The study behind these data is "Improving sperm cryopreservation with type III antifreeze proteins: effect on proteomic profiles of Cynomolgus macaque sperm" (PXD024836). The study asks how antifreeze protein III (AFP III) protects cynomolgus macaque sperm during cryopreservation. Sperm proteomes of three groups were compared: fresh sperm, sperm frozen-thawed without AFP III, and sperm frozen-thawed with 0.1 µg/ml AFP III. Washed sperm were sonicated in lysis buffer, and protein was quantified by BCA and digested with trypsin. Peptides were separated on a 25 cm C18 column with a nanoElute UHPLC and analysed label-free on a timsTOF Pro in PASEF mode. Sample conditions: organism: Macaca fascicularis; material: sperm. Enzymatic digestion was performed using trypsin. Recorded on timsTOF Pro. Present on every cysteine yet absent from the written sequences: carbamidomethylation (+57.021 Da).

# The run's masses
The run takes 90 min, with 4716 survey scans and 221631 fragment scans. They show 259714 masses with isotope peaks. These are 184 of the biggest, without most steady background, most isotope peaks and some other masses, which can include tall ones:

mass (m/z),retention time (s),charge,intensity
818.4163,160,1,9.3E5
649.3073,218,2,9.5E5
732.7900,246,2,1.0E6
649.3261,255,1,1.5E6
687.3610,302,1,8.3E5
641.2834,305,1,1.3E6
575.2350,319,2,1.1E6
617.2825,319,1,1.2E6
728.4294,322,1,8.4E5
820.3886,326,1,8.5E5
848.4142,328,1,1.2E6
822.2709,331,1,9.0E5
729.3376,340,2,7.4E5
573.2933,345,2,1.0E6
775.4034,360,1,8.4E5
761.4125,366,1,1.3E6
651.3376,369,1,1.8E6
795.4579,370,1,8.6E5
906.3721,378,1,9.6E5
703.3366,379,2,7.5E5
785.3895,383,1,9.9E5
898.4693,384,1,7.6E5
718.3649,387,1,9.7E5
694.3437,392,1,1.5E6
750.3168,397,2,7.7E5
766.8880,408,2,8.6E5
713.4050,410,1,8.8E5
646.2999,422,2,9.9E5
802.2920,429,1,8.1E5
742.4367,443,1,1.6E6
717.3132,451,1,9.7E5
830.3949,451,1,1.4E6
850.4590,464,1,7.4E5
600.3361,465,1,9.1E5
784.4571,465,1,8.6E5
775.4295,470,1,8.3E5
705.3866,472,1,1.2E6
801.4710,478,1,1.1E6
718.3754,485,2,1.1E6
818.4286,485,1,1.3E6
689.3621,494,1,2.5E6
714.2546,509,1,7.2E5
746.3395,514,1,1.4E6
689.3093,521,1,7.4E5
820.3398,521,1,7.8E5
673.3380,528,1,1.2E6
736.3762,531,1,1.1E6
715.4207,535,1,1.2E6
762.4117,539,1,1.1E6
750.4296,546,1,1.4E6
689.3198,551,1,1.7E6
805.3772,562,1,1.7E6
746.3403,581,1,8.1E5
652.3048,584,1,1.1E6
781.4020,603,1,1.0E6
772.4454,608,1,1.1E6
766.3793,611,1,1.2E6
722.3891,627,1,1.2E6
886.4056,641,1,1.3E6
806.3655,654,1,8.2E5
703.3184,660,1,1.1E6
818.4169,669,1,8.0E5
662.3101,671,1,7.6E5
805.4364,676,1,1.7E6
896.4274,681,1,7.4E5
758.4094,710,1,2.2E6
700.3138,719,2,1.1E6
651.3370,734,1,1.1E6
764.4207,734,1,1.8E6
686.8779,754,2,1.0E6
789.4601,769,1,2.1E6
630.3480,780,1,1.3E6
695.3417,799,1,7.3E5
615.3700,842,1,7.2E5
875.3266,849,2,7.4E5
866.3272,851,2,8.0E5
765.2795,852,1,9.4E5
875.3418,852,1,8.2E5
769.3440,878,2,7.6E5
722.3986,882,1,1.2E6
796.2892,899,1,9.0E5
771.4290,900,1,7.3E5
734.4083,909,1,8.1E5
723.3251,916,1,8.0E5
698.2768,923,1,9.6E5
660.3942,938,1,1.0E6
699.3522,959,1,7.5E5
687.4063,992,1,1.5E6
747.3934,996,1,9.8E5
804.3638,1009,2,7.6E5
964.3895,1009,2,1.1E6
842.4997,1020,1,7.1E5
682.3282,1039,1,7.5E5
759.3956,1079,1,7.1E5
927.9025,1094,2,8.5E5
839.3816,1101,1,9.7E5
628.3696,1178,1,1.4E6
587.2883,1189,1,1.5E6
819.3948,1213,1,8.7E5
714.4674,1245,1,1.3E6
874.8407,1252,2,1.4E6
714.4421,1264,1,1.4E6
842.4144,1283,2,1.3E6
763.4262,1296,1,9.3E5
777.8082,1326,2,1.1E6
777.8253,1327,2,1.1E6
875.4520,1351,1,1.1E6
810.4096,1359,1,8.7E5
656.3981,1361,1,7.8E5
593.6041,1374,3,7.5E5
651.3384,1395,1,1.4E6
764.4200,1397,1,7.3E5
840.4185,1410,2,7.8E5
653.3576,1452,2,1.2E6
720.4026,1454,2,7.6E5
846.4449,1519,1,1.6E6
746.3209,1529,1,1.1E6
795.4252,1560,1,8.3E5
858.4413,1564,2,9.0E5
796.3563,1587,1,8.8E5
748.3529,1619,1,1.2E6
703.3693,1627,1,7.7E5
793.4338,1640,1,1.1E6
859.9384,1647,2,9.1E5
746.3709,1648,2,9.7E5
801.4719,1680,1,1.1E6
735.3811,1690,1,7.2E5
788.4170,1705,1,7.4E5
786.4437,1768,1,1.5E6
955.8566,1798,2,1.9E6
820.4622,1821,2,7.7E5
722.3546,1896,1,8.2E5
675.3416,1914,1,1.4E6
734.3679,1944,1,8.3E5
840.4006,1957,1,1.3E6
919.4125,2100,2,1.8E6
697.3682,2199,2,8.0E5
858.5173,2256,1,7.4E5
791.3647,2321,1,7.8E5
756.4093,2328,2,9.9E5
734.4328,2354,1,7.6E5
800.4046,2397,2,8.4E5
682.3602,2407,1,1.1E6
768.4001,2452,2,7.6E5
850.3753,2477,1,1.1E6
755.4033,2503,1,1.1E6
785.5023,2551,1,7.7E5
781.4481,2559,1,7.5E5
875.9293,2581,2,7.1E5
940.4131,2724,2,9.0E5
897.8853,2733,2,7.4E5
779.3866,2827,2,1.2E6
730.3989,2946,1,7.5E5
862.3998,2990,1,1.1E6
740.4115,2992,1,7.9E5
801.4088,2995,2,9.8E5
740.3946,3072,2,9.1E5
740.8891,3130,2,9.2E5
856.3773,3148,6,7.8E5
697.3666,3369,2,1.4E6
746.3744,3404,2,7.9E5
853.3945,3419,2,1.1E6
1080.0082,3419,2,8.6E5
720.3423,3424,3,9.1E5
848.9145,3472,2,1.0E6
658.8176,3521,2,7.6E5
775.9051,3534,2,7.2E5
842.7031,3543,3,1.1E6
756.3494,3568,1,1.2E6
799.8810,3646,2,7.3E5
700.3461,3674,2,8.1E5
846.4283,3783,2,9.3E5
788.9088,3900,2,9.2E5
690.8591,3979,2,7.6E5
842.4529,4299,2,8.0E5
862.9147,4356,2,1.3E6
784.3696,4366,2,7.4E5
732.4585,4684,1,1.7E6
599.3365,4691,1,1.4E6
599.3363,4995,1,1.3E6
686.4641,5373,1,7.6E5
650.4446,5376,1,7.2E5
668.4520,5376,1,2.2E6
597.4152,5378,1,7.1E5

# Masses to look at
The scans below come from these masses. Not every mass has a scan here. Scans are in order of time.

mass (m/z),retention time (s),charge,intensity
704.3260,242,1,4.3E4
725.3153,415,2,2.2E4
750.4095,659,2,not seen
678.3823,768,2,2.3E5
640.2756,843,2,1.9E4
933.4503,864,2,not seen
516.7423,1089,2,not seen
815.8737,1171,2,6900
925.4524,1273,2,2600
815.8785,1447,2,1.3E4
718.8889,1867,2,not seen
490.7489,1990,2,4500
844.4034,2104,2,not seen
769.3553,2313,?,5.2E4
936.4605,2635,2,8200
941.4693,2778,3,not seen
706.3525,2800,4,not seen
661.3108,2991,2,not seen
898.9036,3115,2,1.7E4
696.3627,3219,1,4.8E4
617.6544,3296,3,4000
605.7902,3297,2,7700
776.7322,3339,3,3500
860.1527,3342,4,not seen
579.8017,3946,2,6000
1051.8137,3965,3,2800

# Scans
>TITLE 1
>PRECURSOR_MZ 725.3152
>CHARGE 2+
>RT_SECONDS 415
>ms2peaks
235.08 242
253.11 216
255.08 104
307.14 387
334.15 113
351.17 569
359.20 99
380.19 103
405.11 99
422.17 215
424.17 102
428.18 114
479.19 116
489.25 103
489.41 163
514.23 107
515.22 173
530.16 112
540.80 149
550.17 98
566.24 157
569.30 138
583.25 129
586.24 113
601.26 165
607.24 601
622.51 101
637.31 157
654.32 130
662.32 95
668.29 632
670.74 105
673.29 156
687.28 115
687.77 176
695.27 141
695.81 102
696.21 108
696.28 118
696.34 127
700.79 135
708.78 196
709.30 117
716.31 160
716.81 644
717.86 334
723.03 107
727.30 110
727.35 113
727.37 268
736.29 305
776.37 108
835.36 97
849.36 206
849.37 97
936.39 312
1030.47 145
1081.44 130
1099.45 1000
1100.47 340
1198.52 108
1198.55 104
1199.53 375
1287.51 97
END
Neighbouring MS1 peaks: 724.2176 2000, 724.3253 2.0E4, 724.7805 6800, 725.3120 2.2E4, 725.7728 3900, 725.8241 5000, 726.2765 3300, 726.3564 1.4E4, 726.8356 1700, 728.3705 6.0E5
Identified fragments:
y9 1099.45
precursor-17^2 716.81
y11^2 668.29
y5 607.24
b3 351.17
y2 307.14
y8 936.39
y6 736.29
b2-17 235.08
y3 422.17
b5 601.26
precursor-18^2 716.31
y9-18 1081.44
b5-18 583.25
b6-18 696.34
b3-17 334.15
b4 514.23
y10 1198.55
y7 849.37
Interpretation: NHVYSLEGQDCK [0.99]

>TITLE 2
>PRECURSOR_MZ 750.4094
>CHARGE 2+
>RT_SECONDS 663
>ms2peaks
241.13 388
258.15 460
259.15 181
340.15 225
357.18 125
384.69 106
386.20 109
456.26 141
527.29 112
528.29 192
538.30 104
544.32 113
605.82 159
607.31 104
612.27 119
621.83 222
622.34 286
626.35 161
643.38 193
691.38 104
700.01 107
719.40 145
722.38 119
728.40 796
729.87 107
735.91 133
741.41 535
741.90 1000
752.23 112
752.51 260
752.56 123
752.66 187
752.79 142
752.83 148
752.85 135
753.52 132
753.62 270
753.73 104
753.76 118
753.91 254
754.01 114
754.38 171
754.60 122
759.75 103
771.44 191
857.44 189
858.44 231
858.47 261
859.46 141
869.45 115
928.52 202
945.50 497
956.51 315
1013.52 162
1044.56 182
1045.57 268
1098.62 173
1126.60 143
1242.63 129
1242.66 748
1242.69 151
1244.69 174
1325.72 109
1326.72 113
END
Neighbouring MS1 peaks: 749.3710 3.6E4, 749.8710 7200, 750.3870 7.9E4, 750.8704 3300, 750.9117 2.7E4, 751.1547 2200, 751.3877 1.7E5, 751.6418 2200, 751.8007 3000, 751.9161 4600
Identified fragments:
precursor-17^2 741.90
precursor-18^2 741.41
y10 945.50
b2 258.15
b2-17 241.13
b10 956.51
y13^2 M+1 622.34
y9 858.47
y13^2 621.83
y6 643.38
y8 771.44
b9 857.44
y11 1044.56
a12 1098.62
b11 1013.52
y6-17 626.35
y13 1242.69
b12 1126.60
b4 456.26
y3-17 357.18
y5 544.32
b14 M+1 1326.72
y5-17 527.29
b14 1325.72
b8-18^2 384.69
b5-17 538.30
y14-17^2 691.38
Interpretation: TRPTVSSGAVGLAQR [0.99]

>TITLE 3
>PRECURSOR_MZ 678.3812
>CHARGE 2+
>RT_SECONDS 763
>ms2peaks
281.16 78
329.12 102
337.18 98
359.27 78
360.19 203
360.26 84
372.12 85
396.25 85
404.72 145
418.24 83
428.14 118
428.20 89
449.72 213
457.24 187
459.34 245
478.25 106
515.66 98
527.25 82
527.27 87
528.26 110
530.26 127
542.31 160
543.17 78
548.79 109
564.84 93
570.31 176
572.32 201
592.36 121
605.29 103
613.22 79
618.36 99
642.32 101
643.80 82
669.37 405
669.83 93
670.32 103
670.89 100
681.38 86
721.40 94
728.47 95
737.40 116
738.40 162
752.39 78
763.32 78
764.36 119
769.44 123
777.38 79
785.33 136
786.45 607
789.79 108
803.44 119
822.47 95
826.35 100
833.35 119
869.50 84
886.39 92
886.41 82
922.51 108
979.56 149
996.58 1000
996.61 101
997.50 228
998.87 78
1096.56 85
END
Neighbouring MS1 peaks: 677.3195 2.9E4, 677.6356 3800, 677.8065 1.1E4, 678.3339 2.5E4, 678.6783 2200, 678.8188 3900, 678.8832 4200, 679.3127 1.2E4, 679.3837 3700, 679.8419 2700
Identified fragments:
y9 996.58
y7 786.45
precursor-18^2 669.37
b10 997.50
b9^2 449.72
b4 360.19
b5 457.24
y9-17 979.56
b11^2 548.79
y5 618.36
Interpretation: SSGKPIPACVVLK [0.99]

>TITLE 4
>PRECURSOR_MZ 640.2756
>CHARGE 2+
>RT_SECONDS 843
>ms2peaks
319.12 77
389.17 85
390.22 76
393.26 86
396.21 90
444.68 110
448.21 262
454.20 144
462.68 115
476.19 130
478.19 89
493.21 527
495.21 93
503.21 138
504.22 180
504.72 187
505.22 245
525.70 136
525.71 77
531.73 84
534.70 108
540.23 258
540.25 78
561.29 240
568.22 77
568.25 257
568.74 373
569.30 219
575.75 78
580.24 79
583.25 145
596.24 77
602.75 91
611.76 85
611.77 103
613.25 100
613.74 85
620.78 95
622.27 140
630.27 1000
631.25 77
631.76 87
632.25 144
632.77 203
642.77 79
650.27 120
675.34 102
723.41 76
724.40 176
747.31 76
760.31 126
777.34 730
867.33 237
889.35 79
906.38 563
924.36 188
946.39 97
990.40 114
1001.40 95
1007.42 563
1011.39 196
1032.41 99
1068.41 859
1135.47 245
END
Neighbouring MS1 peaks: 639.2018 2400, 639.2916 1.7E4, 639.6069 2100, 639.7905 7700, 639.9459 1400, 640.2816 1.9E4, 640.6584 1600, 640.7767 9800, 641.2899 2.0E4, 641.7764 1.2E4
Identified fragments:
y5 630.27
y6 777.34
y8 1007.42
y7 906.38
y4 493.21
y10^2 568.25
y10 1135.47
y8^2 M+1 504.72
y8^2 504.22
b7-18 632.25
b6 503.21
y4-17 476.19
y6-17 760.31
b7 650.27
y8-17 990.40
y7-18^2 444.68
y11^2 611.77
y5-17 613.25
y8-18^2 495.21
y11-18^2 602.75
precursor-17^2 631.76
y6^2 389.17
y7-17 889.35
Interpretation: GSGATEFHCSAR [0.99]

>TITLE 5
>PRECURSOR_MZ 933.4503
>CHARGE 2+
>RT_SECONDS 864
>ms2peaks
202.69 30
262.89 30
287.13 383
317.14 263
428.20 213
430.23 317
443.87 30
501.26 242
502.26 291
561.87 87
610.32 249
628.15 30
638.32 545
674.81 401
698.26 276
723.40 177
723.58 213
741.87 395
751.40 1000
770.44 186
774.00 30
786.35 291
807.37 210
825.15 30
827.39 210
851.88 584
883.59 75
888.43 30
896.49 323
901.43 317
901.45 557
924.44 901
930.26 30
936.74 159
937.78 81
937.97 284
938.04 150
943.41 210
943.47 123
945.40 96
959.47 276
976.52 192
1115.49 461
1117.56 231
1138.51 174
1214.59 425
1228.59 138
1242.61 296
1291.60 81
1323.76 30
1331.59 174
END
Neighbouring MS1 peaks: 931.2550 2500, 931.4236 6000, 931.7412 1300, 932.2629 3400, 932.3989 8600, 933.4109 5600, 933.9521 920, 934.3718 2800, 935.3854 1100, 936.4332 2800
Identified fragments:
b7 751.40
precursor-18^2 924.44
b16-17^2 851.88
precursor-64^2 901.45
b6 638.32
y10 1115.49
y12-17^2 674.81
internal SQA 287.13
b4 430.23
b12 1242.61
a6 610.32
b5 501.26
y8 943.41
y11 1228.59
Interpretation: TISQAHITASMTM(ox)TTQK [0.80] / TISQAHITASM(ox)TMTTQK [0.10]

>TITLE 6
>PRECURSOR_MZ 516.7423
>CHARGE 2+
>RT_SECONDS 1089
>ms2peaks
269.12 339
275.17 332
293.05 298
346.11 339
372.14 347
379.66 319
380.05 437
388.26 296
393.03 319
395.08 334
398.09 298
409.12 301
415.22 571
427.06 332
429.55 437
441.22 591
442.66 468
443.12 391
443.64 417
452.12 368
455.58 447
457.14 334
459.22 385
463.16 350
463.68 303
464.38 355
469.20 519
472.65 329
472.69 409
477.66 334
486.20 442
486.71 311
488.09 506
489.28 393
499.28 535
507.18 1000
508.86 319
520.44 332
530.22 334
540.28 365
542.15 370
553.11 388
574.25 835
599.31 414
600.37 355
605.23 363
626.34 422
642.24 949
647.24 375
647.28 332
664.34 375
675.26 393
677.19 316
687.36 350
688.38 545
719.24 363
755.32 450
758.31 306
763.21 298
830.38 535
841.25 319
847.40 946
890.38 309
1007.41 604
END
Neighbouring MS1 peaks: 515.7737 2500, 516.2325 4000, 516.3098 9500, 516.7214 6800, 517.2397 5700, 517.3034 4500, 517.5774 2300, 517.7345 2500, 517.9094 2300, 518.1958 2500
Identified fragments:
y8 847.40
y5-17 499.28
y8-17 830.38
b3 346.11
y3 275.17
b7 758.31
y4 388.26
Interpretation: GQCGNQIGAK [0.60]

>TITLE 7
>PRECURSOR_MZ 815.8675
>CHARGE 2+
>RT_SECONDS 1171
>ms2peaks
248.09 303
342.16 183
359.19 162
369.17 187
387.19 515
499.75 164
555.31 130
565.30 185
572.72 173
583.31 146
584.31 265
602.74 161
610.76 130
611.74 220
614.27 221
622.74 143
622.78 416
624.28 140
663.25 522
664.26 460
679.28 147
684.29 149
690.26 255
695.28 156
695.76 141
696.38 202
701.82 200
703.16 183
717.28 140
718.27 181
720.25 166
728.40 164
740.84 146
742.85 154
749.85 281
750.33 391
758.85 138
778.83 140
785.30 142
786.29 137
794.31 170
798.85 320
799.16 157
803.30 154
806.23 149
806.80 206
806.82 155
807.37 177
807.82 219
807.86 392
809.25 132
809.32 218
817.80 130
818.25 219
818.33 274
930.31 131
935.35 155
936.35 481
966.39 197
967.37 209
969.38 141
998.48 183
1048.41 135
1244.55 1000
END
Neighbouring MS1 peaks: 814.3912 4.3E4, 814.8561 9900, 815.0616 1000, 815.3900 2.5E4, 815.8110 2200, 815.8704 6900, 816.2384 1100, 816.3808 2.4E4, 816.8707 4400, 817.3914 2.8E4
Identified fragments:
y11 1244.55
b4 387.19
y11^2 622.78
y14-18^2 750.33
y2 248.09
b14^2 749.85
y11-17^2 614.27
b7 696.38
y13^2 701.82
b4-18 369.17
b6-18 565.30
precursor-17^2 807.37
a4 359.19
y8 935.35
b6 583.31
b14-18^2 740.84
a6 555.31
Interpretation: LDGTPVIKGDEEEDN [0.90]

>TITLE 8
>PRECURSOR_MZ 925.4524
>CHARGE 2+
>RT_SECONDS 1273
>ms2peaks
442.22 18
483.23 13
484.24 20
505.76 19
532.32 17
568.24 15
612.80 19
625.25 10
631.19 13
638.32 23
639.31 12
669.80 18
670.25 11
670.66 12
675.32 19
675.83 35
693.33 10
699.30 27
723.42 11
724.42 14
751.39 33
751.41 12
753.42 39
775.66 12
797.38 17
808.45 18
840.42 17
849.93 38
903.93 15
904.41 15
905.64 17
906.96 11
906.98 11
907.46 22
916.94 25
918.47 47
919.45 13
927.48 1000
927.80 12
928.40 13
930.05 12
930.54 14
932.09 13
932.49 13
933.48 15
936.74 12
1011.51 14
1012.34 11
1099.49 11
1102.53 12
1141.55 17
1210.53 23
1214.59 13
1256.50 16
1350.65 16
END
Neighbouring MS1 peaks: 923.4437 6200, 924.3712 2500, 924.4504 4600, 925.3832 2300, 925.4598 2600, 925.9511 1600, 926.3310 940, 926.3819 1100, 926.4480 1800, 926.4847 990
Identified fragments:
b7 751.39
precursor-17^2 916.94
b6 638.32
b12-18^2 612.80
y12^2 675.32
b10^2 505.76
b11 1141.55
y10 1099.49
Interpretation: TISQAHITASMTMTTQK [0.90]

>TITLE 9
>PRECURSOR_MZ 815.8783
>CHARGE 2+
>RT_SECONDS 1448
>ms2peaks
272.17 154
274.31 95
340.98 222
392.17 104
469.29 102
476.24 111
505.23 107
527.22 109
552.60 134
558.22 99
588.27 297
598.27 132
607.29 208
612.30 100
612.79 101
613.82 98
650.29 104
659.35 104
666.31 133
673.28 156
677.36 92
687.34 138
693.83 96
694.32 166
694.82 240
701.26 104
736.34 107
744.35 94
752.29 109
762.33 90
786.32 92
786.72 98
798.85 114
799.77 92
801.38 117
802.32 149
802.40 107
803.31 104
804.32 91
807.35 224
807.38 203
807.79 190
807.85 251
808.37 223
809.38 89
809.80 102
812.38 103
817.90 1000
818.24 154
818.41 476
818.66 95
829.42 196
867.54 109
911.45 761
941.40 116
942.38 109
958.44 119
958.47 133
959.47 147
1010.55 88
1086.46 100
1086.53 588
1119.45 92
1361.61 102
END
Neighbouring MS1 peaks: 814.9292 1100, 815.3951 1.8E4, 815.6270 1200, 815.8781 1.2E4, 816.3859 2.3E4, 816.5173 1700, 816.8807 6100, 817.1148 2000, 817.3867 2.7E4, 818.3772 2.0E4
Identified fragments:
y9 1086.53
precursor-17^2 807.38
y7 829.42
b5 673.28
y2 272.17
b6 802.32
y8 M+1 959.47
y8 958.47
b4-18 527.22
y10^2 612.30
y11^2 693.83
y12^2 744.35
Interpretation: (ac)-TTYHQEGQMQLPR [0.99]

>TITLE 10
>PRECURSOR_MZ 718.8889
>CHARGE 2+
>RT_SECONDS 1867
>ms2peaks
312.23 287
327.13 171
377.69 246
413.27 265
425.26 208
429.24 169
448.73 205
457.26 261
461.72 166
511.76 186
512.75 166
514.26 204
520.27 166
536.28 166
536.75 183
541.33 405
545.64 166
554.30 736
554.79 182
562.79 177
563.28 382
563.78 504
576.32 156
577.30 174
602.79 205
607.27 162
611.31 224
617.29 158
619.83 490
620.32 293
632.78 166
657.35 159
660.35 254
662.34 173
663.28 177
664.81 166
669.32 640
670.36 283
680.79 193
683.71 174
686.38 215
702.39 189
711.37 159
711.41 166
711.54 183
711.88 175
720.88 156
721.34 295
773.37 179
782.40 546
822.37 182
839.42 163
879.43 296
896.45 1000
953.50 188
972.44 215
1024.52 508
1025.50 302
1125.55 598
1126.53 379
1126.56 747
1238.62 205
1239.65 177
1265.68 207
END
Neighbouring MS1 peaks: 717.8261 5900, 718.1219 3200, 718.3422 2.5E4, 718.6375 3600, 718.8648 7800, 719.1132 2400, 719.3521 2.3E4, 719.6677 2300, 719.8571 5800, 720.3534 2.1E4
Identified fragments:
y7 896.45
y9 M+1 1126.56
y4 554.30
y5 669.32
y9 1125.55
y6 782.40
y8 1024.52
y9^2 M+1 563.78
y10^2 619.83
b5 541.33
y9^2 563.28
y7-17 879.43
b3 312.23
b4 413.27
y11-18^2 660.35
y10-17^2 611.31
y3 425.26
y7^2 448.73
y10 1238.62
y8^2 512.75
y4-18 536.28
Interpretation: VVITQNIDELHR [0.99]

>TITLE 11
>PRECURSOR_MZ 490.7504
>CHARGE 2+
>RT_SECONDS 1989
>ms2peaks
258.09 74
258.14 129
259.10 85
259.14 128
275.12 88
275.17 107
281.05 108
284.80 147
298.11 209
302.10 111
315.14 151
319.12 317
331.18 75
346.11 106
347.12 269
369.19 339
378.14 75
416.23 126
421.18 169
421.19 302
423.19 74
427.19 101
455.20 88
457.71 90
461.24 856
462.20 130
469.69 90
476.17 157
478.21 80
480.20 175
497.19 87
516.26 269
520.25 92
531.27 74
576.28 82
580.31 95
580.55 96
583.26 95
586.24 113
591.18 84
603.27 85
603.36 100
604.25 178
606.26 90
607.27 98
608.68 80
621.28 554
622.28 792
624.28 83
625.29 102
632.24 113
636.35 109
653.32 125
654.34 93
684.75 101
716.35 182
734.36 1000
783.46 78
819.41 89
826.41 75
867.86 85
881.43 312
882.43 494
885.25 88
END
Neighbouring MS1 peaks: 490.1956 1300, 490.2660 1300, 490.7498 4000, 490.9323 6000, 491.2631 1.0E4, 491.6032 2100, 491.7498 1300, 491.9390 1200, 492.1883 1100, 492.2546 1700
Identified fragments:
y5 734.36
y3 461.24
y4 621.28
y6 881.43
y4-17 604.25
y2-17 258.14
y2 275.17
b4 520.25
y4-18 603.27
Interpretation: VFLCWQK [0.99]

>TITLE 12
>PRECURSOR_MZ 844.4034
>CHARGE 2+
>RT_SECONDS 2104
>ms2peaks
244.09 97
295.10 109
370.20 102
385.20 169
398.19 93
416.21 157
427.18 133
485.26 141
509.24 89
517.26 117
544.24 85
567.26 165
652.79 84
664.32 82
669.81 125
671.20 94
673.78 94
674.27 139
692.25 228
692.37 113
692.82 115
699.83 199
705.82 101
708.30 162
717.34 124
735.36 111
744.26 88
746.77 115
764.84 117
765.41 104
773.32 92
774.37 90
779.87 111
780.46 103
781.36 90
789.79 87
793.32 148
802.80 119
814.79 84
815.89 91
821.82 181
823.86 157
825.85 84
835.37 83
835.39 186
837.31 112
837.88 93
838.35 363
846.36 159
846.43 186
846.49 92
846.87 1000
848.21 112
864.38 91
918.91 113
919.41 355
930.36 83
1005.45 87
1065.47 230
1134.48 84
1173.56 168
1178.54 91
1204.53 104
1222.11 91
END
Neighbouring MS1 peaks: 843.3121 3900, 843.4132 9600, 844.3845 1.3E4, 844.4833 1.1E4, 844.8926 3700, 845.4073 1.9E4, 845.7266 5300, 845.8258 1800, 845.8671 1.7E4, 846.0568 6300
Identified fragments:
precursor-18^2 835.39
b4 385.20
y10^2 567.26
y4 416.21
y7-18 717.34
y5 517.26
b7 692.37
y7 735.36
y11 1204.53
y4-18 398.19
y15^2 815.89
y6 664.32
Interpretation: GVLDVAHTCAFTPDGK [0.90]

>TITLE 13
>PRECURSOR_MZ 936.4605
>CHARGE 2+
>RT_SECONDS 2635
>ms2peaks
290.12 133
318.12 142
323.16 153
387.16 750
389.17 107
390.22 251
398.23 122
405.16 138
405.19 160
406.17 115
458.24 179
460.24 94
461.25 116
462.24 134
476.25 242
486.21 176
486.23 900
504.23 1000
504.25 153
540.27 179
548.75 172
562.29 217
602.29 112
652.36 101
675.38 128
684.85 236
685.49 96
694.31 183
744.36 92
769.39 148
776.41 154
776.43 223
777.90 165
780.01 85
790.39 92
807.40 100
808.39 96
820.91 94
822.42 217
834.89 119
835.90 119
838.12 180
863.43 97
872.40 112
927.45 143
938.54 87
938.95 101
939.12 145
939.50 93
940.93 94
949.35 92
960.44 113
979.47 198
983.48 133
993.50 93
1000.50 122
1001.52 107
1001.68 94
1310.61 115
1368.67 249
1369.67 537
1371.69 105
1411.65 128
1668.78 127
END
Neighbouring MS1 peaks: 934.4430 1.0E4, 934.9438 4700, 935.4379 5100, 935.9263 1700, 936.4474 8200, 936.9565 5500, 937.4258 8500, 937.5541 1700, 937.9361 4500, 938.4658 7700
Identified fragments:
b5-18 486.23
b4-18 387.16
y3 390.22
y13 1368.67
y13^2 684.85
y7 776.43
y5 562.29
b11^2 548.75
y15^2 777.90
b5 504.25
y15-17^2 769.39
precursor-18^2 927.45
y9-17 983.48
y6 675.38
b14 1411.65
b16 1668.78
y9 1000.50
b16^2 834.89
y4 461.25
b13 1310.61
b9 872.40
b17^2 863.43
Interpretation: PGYSVPAAEHSTITAWGK [0.99]

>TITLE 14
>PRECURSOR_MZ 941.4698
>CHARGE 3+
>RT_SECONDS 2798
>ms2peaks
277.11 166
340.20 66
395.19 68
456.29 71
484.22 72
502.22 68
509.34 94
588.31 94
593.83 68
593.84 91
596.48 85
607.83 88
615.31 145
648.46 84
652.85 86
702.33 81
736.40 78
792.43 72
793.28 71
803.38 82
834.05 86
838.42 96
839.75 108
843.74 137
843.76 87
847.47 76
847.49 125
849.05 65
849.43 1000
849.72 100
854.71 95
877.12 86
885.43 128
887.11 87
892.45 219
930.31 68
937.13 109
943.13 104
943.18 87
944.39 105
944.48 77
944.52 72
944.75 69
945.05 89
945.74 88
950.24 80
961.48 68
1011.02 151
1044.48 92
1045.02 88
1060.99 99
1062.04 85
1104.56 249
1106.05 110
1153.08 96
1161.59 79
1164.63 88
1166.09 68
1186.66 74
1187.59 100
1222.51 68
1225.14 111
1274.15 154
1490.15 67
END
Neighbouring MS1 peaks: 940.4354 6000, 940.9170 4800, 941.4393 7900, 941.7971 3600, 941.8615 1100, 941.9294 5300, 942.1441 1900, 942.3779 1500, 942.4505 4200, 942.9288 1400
Identified fragments:
y21^3 849.43
y18^2 1104.56
y14^2 892.45
b2 277.11
b5 615.31
b8-17 885.43
y6 847.49
y20^2 1225.14
y9^2 593.84
b7 803.38
b6 702.33
y9 1186.66
b4-18 484.22
b4 502.22
Interpretation: FEPQISTVHPQQEDPNKPYWILR [0.90]

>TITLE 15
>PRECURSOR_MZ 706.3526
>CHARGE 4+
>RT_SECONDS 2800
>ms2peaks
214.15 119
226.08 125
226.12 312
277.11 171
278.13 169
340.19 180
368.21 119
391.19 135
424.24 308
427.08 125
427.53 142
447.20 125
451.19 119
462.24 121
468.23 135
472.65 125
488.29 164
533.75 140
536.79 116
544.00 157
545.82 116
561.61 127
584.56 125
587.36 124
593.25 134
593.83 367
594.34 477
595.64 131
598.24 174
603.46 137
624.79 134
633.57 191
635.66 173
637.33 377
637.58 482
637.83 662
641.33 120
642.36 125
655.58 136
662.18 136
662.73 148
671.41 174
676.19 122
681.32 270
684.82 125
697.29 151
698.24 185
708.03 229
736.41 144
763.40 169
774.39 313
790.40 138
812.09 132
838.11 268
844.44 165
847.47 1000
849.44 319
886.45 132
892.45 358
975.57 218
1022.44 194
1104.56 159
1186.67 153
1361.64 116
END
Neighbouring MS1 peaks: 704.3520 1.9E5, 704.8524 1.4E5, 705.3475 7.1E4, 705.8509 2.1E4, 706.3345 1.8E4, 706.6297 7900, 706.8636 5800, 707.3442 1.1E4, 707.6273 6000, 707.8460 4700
Same neutral mass as scan 14, in a different charge state and at about the same time. Recurring here: that scan's b2, y6, y9, y9^2, y14^2, y18^2 and y21^3.
Identified fragments:
y6 847.47
y21^4 M+2 637.83
y21^4 M+1 637.58
y9^2 M+1 594.34
y21^4 637.33
y9^2 593.83
y14^2 892.45
y21^3 849.44
y19^3 774.39
y6^2 424.24
y7 975.57
internal PNK 340.19
internal PQQED 598.24
b2 277.11
y7^2 488.29
y18^2 1104.56
y9 1186.67
internal PYW 447.20
y10-18^2 642.36
y4 587.36
internal VHPQ 462.24
y8-17^2 536.79
Interpretation: FEPQISTVHPQQEDPNKPYWILR [0.90]

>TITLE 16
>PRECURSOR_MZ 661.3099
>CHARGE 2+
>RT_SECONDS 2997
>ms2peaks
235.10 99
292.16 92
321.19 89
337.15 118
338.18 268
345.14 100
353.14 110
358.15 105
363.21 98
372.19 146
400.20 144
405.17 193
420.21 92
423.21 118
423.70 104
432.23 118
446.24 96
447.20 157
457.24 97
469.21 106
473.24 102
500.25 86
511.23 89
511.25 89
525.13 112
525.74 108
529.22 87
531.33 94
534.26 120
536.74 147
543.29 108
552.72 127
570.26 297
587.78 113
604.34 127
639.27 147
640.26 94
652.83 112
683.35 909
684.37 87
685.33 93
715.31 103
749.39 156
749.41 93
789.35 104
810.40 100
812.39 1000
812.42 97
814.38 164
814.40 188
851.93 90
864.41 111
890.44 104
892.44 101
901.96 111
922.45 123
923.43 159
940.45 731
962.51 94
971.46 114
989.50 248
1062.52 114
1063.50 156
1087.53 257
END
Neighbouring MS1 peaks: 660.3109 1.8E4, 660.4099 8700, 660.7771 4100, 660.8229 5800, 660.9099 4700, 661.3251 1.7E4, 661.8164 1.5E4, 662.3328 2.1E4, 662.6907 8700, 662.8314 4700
Identified fragments:
y6 812.39
y5 683.35
y7 940.45
y4 570.26
y2 338.18
internal FQE 405.17
b5 639.27
b2 235.10
Interpretation: AYFQELTMYR [0.99]

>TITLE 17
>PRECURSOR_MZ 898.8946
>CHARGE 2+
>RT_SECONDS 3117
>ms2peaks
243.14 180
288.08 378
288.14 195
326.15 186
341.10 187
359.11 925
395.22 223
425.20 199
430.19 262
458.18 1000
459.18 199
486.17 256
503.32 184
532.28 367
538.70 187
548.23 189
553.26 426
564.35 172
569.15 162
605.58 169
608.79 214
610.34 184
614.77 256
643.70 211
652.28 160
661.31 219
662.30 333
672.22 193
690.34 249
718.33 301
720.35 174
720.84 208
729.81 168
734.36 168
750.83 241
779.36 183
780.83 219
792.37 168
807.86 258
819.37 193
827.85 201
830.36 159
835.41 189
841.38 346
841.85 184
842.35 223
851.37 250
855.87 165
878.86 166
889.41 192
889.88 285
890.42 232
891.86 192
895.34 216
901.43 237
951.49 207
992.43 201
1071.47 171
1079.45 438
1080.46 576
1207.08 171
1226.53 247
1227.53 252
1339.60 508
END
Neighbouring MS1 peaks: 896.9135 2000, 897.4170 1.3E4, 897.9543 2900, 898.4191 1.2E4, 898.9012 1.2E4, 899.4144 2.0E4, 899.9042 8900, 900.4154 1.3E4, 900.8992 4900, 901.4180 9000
Identified fragments:
b5 458.18
b4 359.11
y11 1339.60
y9 1079.45
b6-18 553.26
b3 288.08
y4 532.28
y15^2 841.38
b7 718.33
precursor-18^2 889.88
a5 430.19
y10 M+1 1227.53
y10 1226.53
y3 395.22
y8 992.43
b4-18 341.10
Interpretation: DGDAVLFSDESEHFTK [0.99]

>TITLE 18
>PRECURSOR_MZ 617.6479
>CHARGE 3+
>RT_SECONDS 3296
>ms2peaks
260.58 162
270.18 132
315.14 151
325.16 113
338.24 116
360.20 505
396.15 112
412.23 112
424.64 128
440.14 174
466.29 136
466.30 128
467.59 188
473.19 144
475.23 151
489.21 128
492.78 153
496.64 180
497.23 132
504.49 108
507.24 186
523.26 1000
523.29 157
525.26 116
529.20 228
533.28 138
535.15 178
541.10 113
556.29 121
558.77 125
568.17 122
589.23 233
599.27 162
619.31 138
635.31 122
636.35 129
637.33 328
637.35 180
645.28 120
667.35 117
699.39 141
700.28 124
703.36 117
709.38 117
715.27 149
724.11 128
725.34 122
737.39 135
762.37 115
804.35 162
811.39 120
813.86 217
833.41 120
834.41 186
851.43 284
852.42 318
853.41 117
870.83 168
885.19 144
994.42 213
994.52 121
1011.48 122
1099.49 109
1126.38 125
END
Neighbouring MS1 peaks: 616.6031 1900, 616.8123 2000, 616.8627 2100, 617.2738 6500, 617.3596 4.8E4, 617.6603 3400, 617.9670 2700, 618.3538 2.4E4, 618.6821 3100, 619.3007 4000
Identified fragments:
y4 523.26
y3 360.20
y7 851.43
y8-17 994.42
y7-17 834.41
y5-17 619.31
y6 737.39
b3 270.18
y8-18^2 497.23
y5 636.35
internal NTLC 489.21
y8 1011.48
y7-18 833.41
b7-18 709.38
Interpretation: VGLIENTLCNTLYGQR [0.90]

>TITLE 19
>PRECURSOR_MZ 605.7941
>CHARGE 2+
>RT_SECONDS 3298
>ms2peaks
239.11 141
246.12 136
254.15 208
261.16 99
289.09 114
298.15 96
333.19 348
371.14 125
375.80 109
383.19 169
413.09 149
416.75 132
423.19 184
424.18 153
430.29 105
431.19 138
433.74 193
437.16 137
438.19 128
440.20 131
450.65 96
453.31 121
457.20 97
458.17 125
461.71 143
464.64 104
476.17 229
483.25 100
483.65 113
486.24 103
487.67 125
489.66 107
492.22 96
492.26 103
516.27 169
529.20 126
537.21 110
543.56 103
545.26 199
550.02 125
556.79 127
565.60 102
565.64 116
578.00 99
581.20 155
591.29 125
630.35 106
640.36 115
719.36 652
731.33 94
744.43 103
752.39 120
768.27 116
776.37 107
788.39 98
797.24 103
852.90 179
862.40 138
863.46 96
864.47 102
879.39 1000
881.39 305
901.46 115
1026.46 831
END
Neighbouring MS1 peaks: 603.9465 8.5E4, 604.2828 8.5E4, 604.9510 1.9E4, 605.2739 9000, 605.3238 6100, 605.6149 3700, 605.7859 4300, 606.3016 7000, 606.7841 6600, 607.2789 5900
Identified fragments:
y7 879.39
y8 1026.46
y6 719.36
y2 333.19
internal CLDS 476.17
y7-18^2 431.19
y7^2 440.20
b4 492.22
Interpretation: ALFCLDSAWK [0.60]

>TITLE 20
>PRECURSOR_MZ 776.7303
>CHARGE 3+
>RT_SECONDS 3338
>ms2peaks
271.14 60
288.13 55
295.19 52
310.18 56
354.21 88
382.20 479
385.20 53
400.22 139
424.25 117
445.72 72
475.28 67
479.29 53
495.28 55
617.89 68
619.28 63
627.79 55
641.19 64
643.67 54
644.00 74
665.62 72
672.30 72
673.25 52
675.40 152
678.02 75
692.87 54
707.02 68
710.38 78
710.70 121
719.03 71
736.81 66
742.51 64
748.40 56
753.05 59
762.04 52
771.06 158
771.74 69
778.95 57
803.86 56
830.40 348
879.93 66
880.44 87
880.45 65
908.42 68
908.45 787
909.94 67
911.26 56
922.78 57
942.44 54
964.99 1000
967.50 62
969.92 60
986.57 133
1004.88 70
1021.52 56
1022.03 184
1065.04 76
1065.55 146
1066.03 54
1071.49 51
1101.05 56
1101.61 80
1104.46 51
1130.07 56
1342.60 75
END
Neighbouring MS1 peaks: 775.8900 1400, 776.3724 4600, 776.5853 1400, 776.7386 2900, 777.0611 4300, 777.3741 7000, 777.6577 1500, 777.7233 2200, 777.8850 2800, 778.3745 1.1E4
Identified fragments:
y17^2 964.99
y16^2 908.45
b5-18 382.20
y14^2 830.40
precursor-17^3 771.06
y6 675.40
y19^2 M+1 1065.55
b5 400.22
y9 986.57
y15^2 M+1 880.44
y10 1101.61
y19^2 1065.04
b13 1342.60
y4 475.28
y15^2 879.93
internal GVN 271.14
y21^3 753.05
y18^2 1021.52
b6-18 495.28
Interpretation: AGASIIGVNCHFDPTISLQTVK [0.90]

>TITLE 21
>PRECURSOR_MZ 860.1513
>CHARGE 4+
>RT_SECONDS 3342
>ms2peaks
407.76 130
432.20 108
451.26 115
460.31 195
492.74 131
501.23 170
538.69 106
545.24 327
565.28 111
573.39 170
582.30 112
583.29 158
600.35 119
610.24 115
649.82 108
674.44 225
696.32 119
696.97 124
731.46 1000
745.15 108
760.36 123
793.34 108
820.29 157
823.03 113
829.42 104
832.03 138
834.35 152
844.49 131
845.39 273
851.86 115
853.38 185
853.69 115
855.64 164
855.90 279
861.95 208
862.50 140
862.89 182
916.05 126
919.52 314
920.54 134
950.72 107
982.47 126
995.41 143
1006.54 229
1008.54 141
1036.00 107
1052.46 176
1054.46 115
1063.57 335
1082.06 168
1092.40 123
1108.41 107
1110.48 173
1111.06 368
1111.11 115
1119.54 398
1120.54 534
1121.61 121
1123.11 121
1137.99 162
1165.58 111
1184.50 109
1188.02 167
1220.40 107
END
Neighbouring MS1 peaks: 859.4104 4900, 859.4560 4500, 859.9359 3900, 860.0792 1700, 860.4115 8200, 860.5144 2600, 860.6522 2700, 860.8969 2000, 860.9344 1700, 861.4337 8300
Identified fragments: none
Interpretation: no reliable match

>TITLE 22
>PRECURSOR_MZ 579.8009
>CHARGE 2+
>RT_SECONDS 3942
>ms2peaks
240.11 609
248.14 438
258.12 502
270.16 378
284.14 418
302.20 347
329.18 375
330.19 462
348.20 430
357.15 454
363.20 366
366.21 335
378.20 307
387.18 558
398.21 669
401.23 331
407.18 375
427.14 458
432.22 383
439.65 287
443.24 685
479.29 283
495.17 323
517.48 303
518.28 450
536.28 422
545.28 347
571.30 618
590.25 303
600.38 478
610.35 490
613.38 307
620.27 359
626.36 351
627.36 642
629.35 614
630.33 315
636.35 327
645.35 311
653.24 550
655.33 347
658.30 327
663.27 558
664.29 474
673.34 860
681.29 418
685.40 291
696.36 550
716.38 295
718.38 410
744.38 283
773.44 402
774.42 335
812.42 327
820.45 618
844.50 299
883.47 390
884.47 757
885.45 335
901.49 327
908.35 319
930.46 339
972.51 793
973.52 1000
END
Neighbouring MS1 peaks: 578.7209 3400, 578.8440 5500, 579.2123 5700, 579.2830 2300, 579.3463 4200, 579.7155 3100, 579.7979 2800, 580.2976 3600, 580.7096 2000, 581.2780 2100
Identified fragments:
y8 972.51
y7-17 884.47
precursor-17^2 571.30
b2-18 240.11
b2 258.12
y3-18 348.20
y6 773.44
y5 626.36
b7 930.46
y3 366.21
y7 901.49
y4 479.29
Interpretation: WAQFFIHPL [0.99]

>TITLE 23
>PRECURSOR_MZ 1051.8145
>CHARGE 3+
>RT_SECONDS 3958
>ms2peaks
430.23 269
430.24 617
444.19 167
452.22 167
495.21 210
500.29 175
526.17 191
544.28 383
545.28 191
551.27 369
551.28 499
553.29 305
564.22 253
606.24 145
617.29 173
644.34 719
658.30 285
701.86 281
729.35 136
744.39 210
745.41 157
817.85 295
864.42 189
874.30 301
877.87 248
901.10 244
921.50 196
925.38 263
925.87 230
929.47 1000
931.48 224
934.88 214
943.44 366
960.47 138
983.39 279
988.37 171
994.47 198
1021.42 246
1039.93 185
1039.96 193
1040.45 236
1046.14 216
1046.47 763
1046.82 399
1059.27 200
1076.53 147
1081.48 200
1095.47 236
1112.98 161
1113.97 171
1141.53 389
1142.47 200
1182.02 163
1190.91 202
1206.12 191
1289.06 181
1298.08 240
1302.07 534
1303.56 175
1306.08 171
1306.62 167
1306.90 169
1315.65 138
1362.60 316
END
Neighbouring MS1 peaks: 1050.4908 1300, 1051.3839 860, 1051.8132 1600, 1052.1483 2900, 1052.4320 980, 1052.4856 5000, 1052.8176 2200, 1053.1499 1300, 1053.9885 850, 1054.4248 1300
Identified fragments:
y8 929.47
internal PLFGQT 644.34
y3 430.24
y22^2 1302.07
b5 551.28
b10 1141.53
y4 544.28
b24^2 1362.60
b16-18^2 925.38
b16-17^2 925.87
precursor-17^3 1046.14
y13^2 744.39
b9 994.47
internal PQSM 444.19
b4 452.22
b19^2 1112.98
y9 1076.53
Interpretation: VHTNVPQSMFSYDCSNPLFGQTVNPWK [0.90]

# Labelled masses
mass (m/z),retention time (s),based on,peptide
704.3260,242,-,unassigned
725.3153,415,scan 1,NHVYSLEGQDCK
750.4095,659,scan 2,TRPTVSSGAVGLAQR
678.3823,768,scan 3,SSGKPIPACVVLK
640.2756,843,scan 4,GSGATEFHCSAR
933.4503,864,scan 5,TISQAHITASMTM(ox)TTQK (site uncertain)
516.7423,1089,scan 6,GQCGNQIGAK (uncertain)
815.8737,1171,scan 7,LDGTPVIKGDEEEDN
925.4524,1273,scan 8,TISQAHITASMTMTTQK
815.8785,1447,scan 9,(ac)-TTYHQEGQMQLPR
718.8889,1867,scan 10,VVITQNIDELHR
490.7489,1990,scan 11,VFLCWQK
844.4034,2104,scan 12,GVLDVAHTCAFTPDGK
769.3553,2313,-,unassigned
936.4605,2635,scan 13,PGYSVPAAEHSTITAWGK
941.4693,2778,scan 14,FEPQISTVHPQQEDPNKPYWILR
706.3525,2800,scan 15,FEPQISTVHPQQEDPNKPYWILR
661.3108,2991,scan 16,AYFQELTMYR
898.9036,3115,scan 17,DGDAVLFSDESEHFTK
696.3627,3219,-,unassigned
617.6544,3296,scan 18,VGLIENTLCNTLYGQR
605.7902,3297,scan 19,ALFCLDSAWK (uncertain)
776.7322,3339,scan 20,AGASIIGVNCHFDPTISLQTVK
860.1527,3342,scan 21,unassigned
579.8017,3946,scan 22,WAQFFIHPL
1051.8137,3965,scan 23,VHTNVPQSMFSYDCSNPLFGQTVNPWK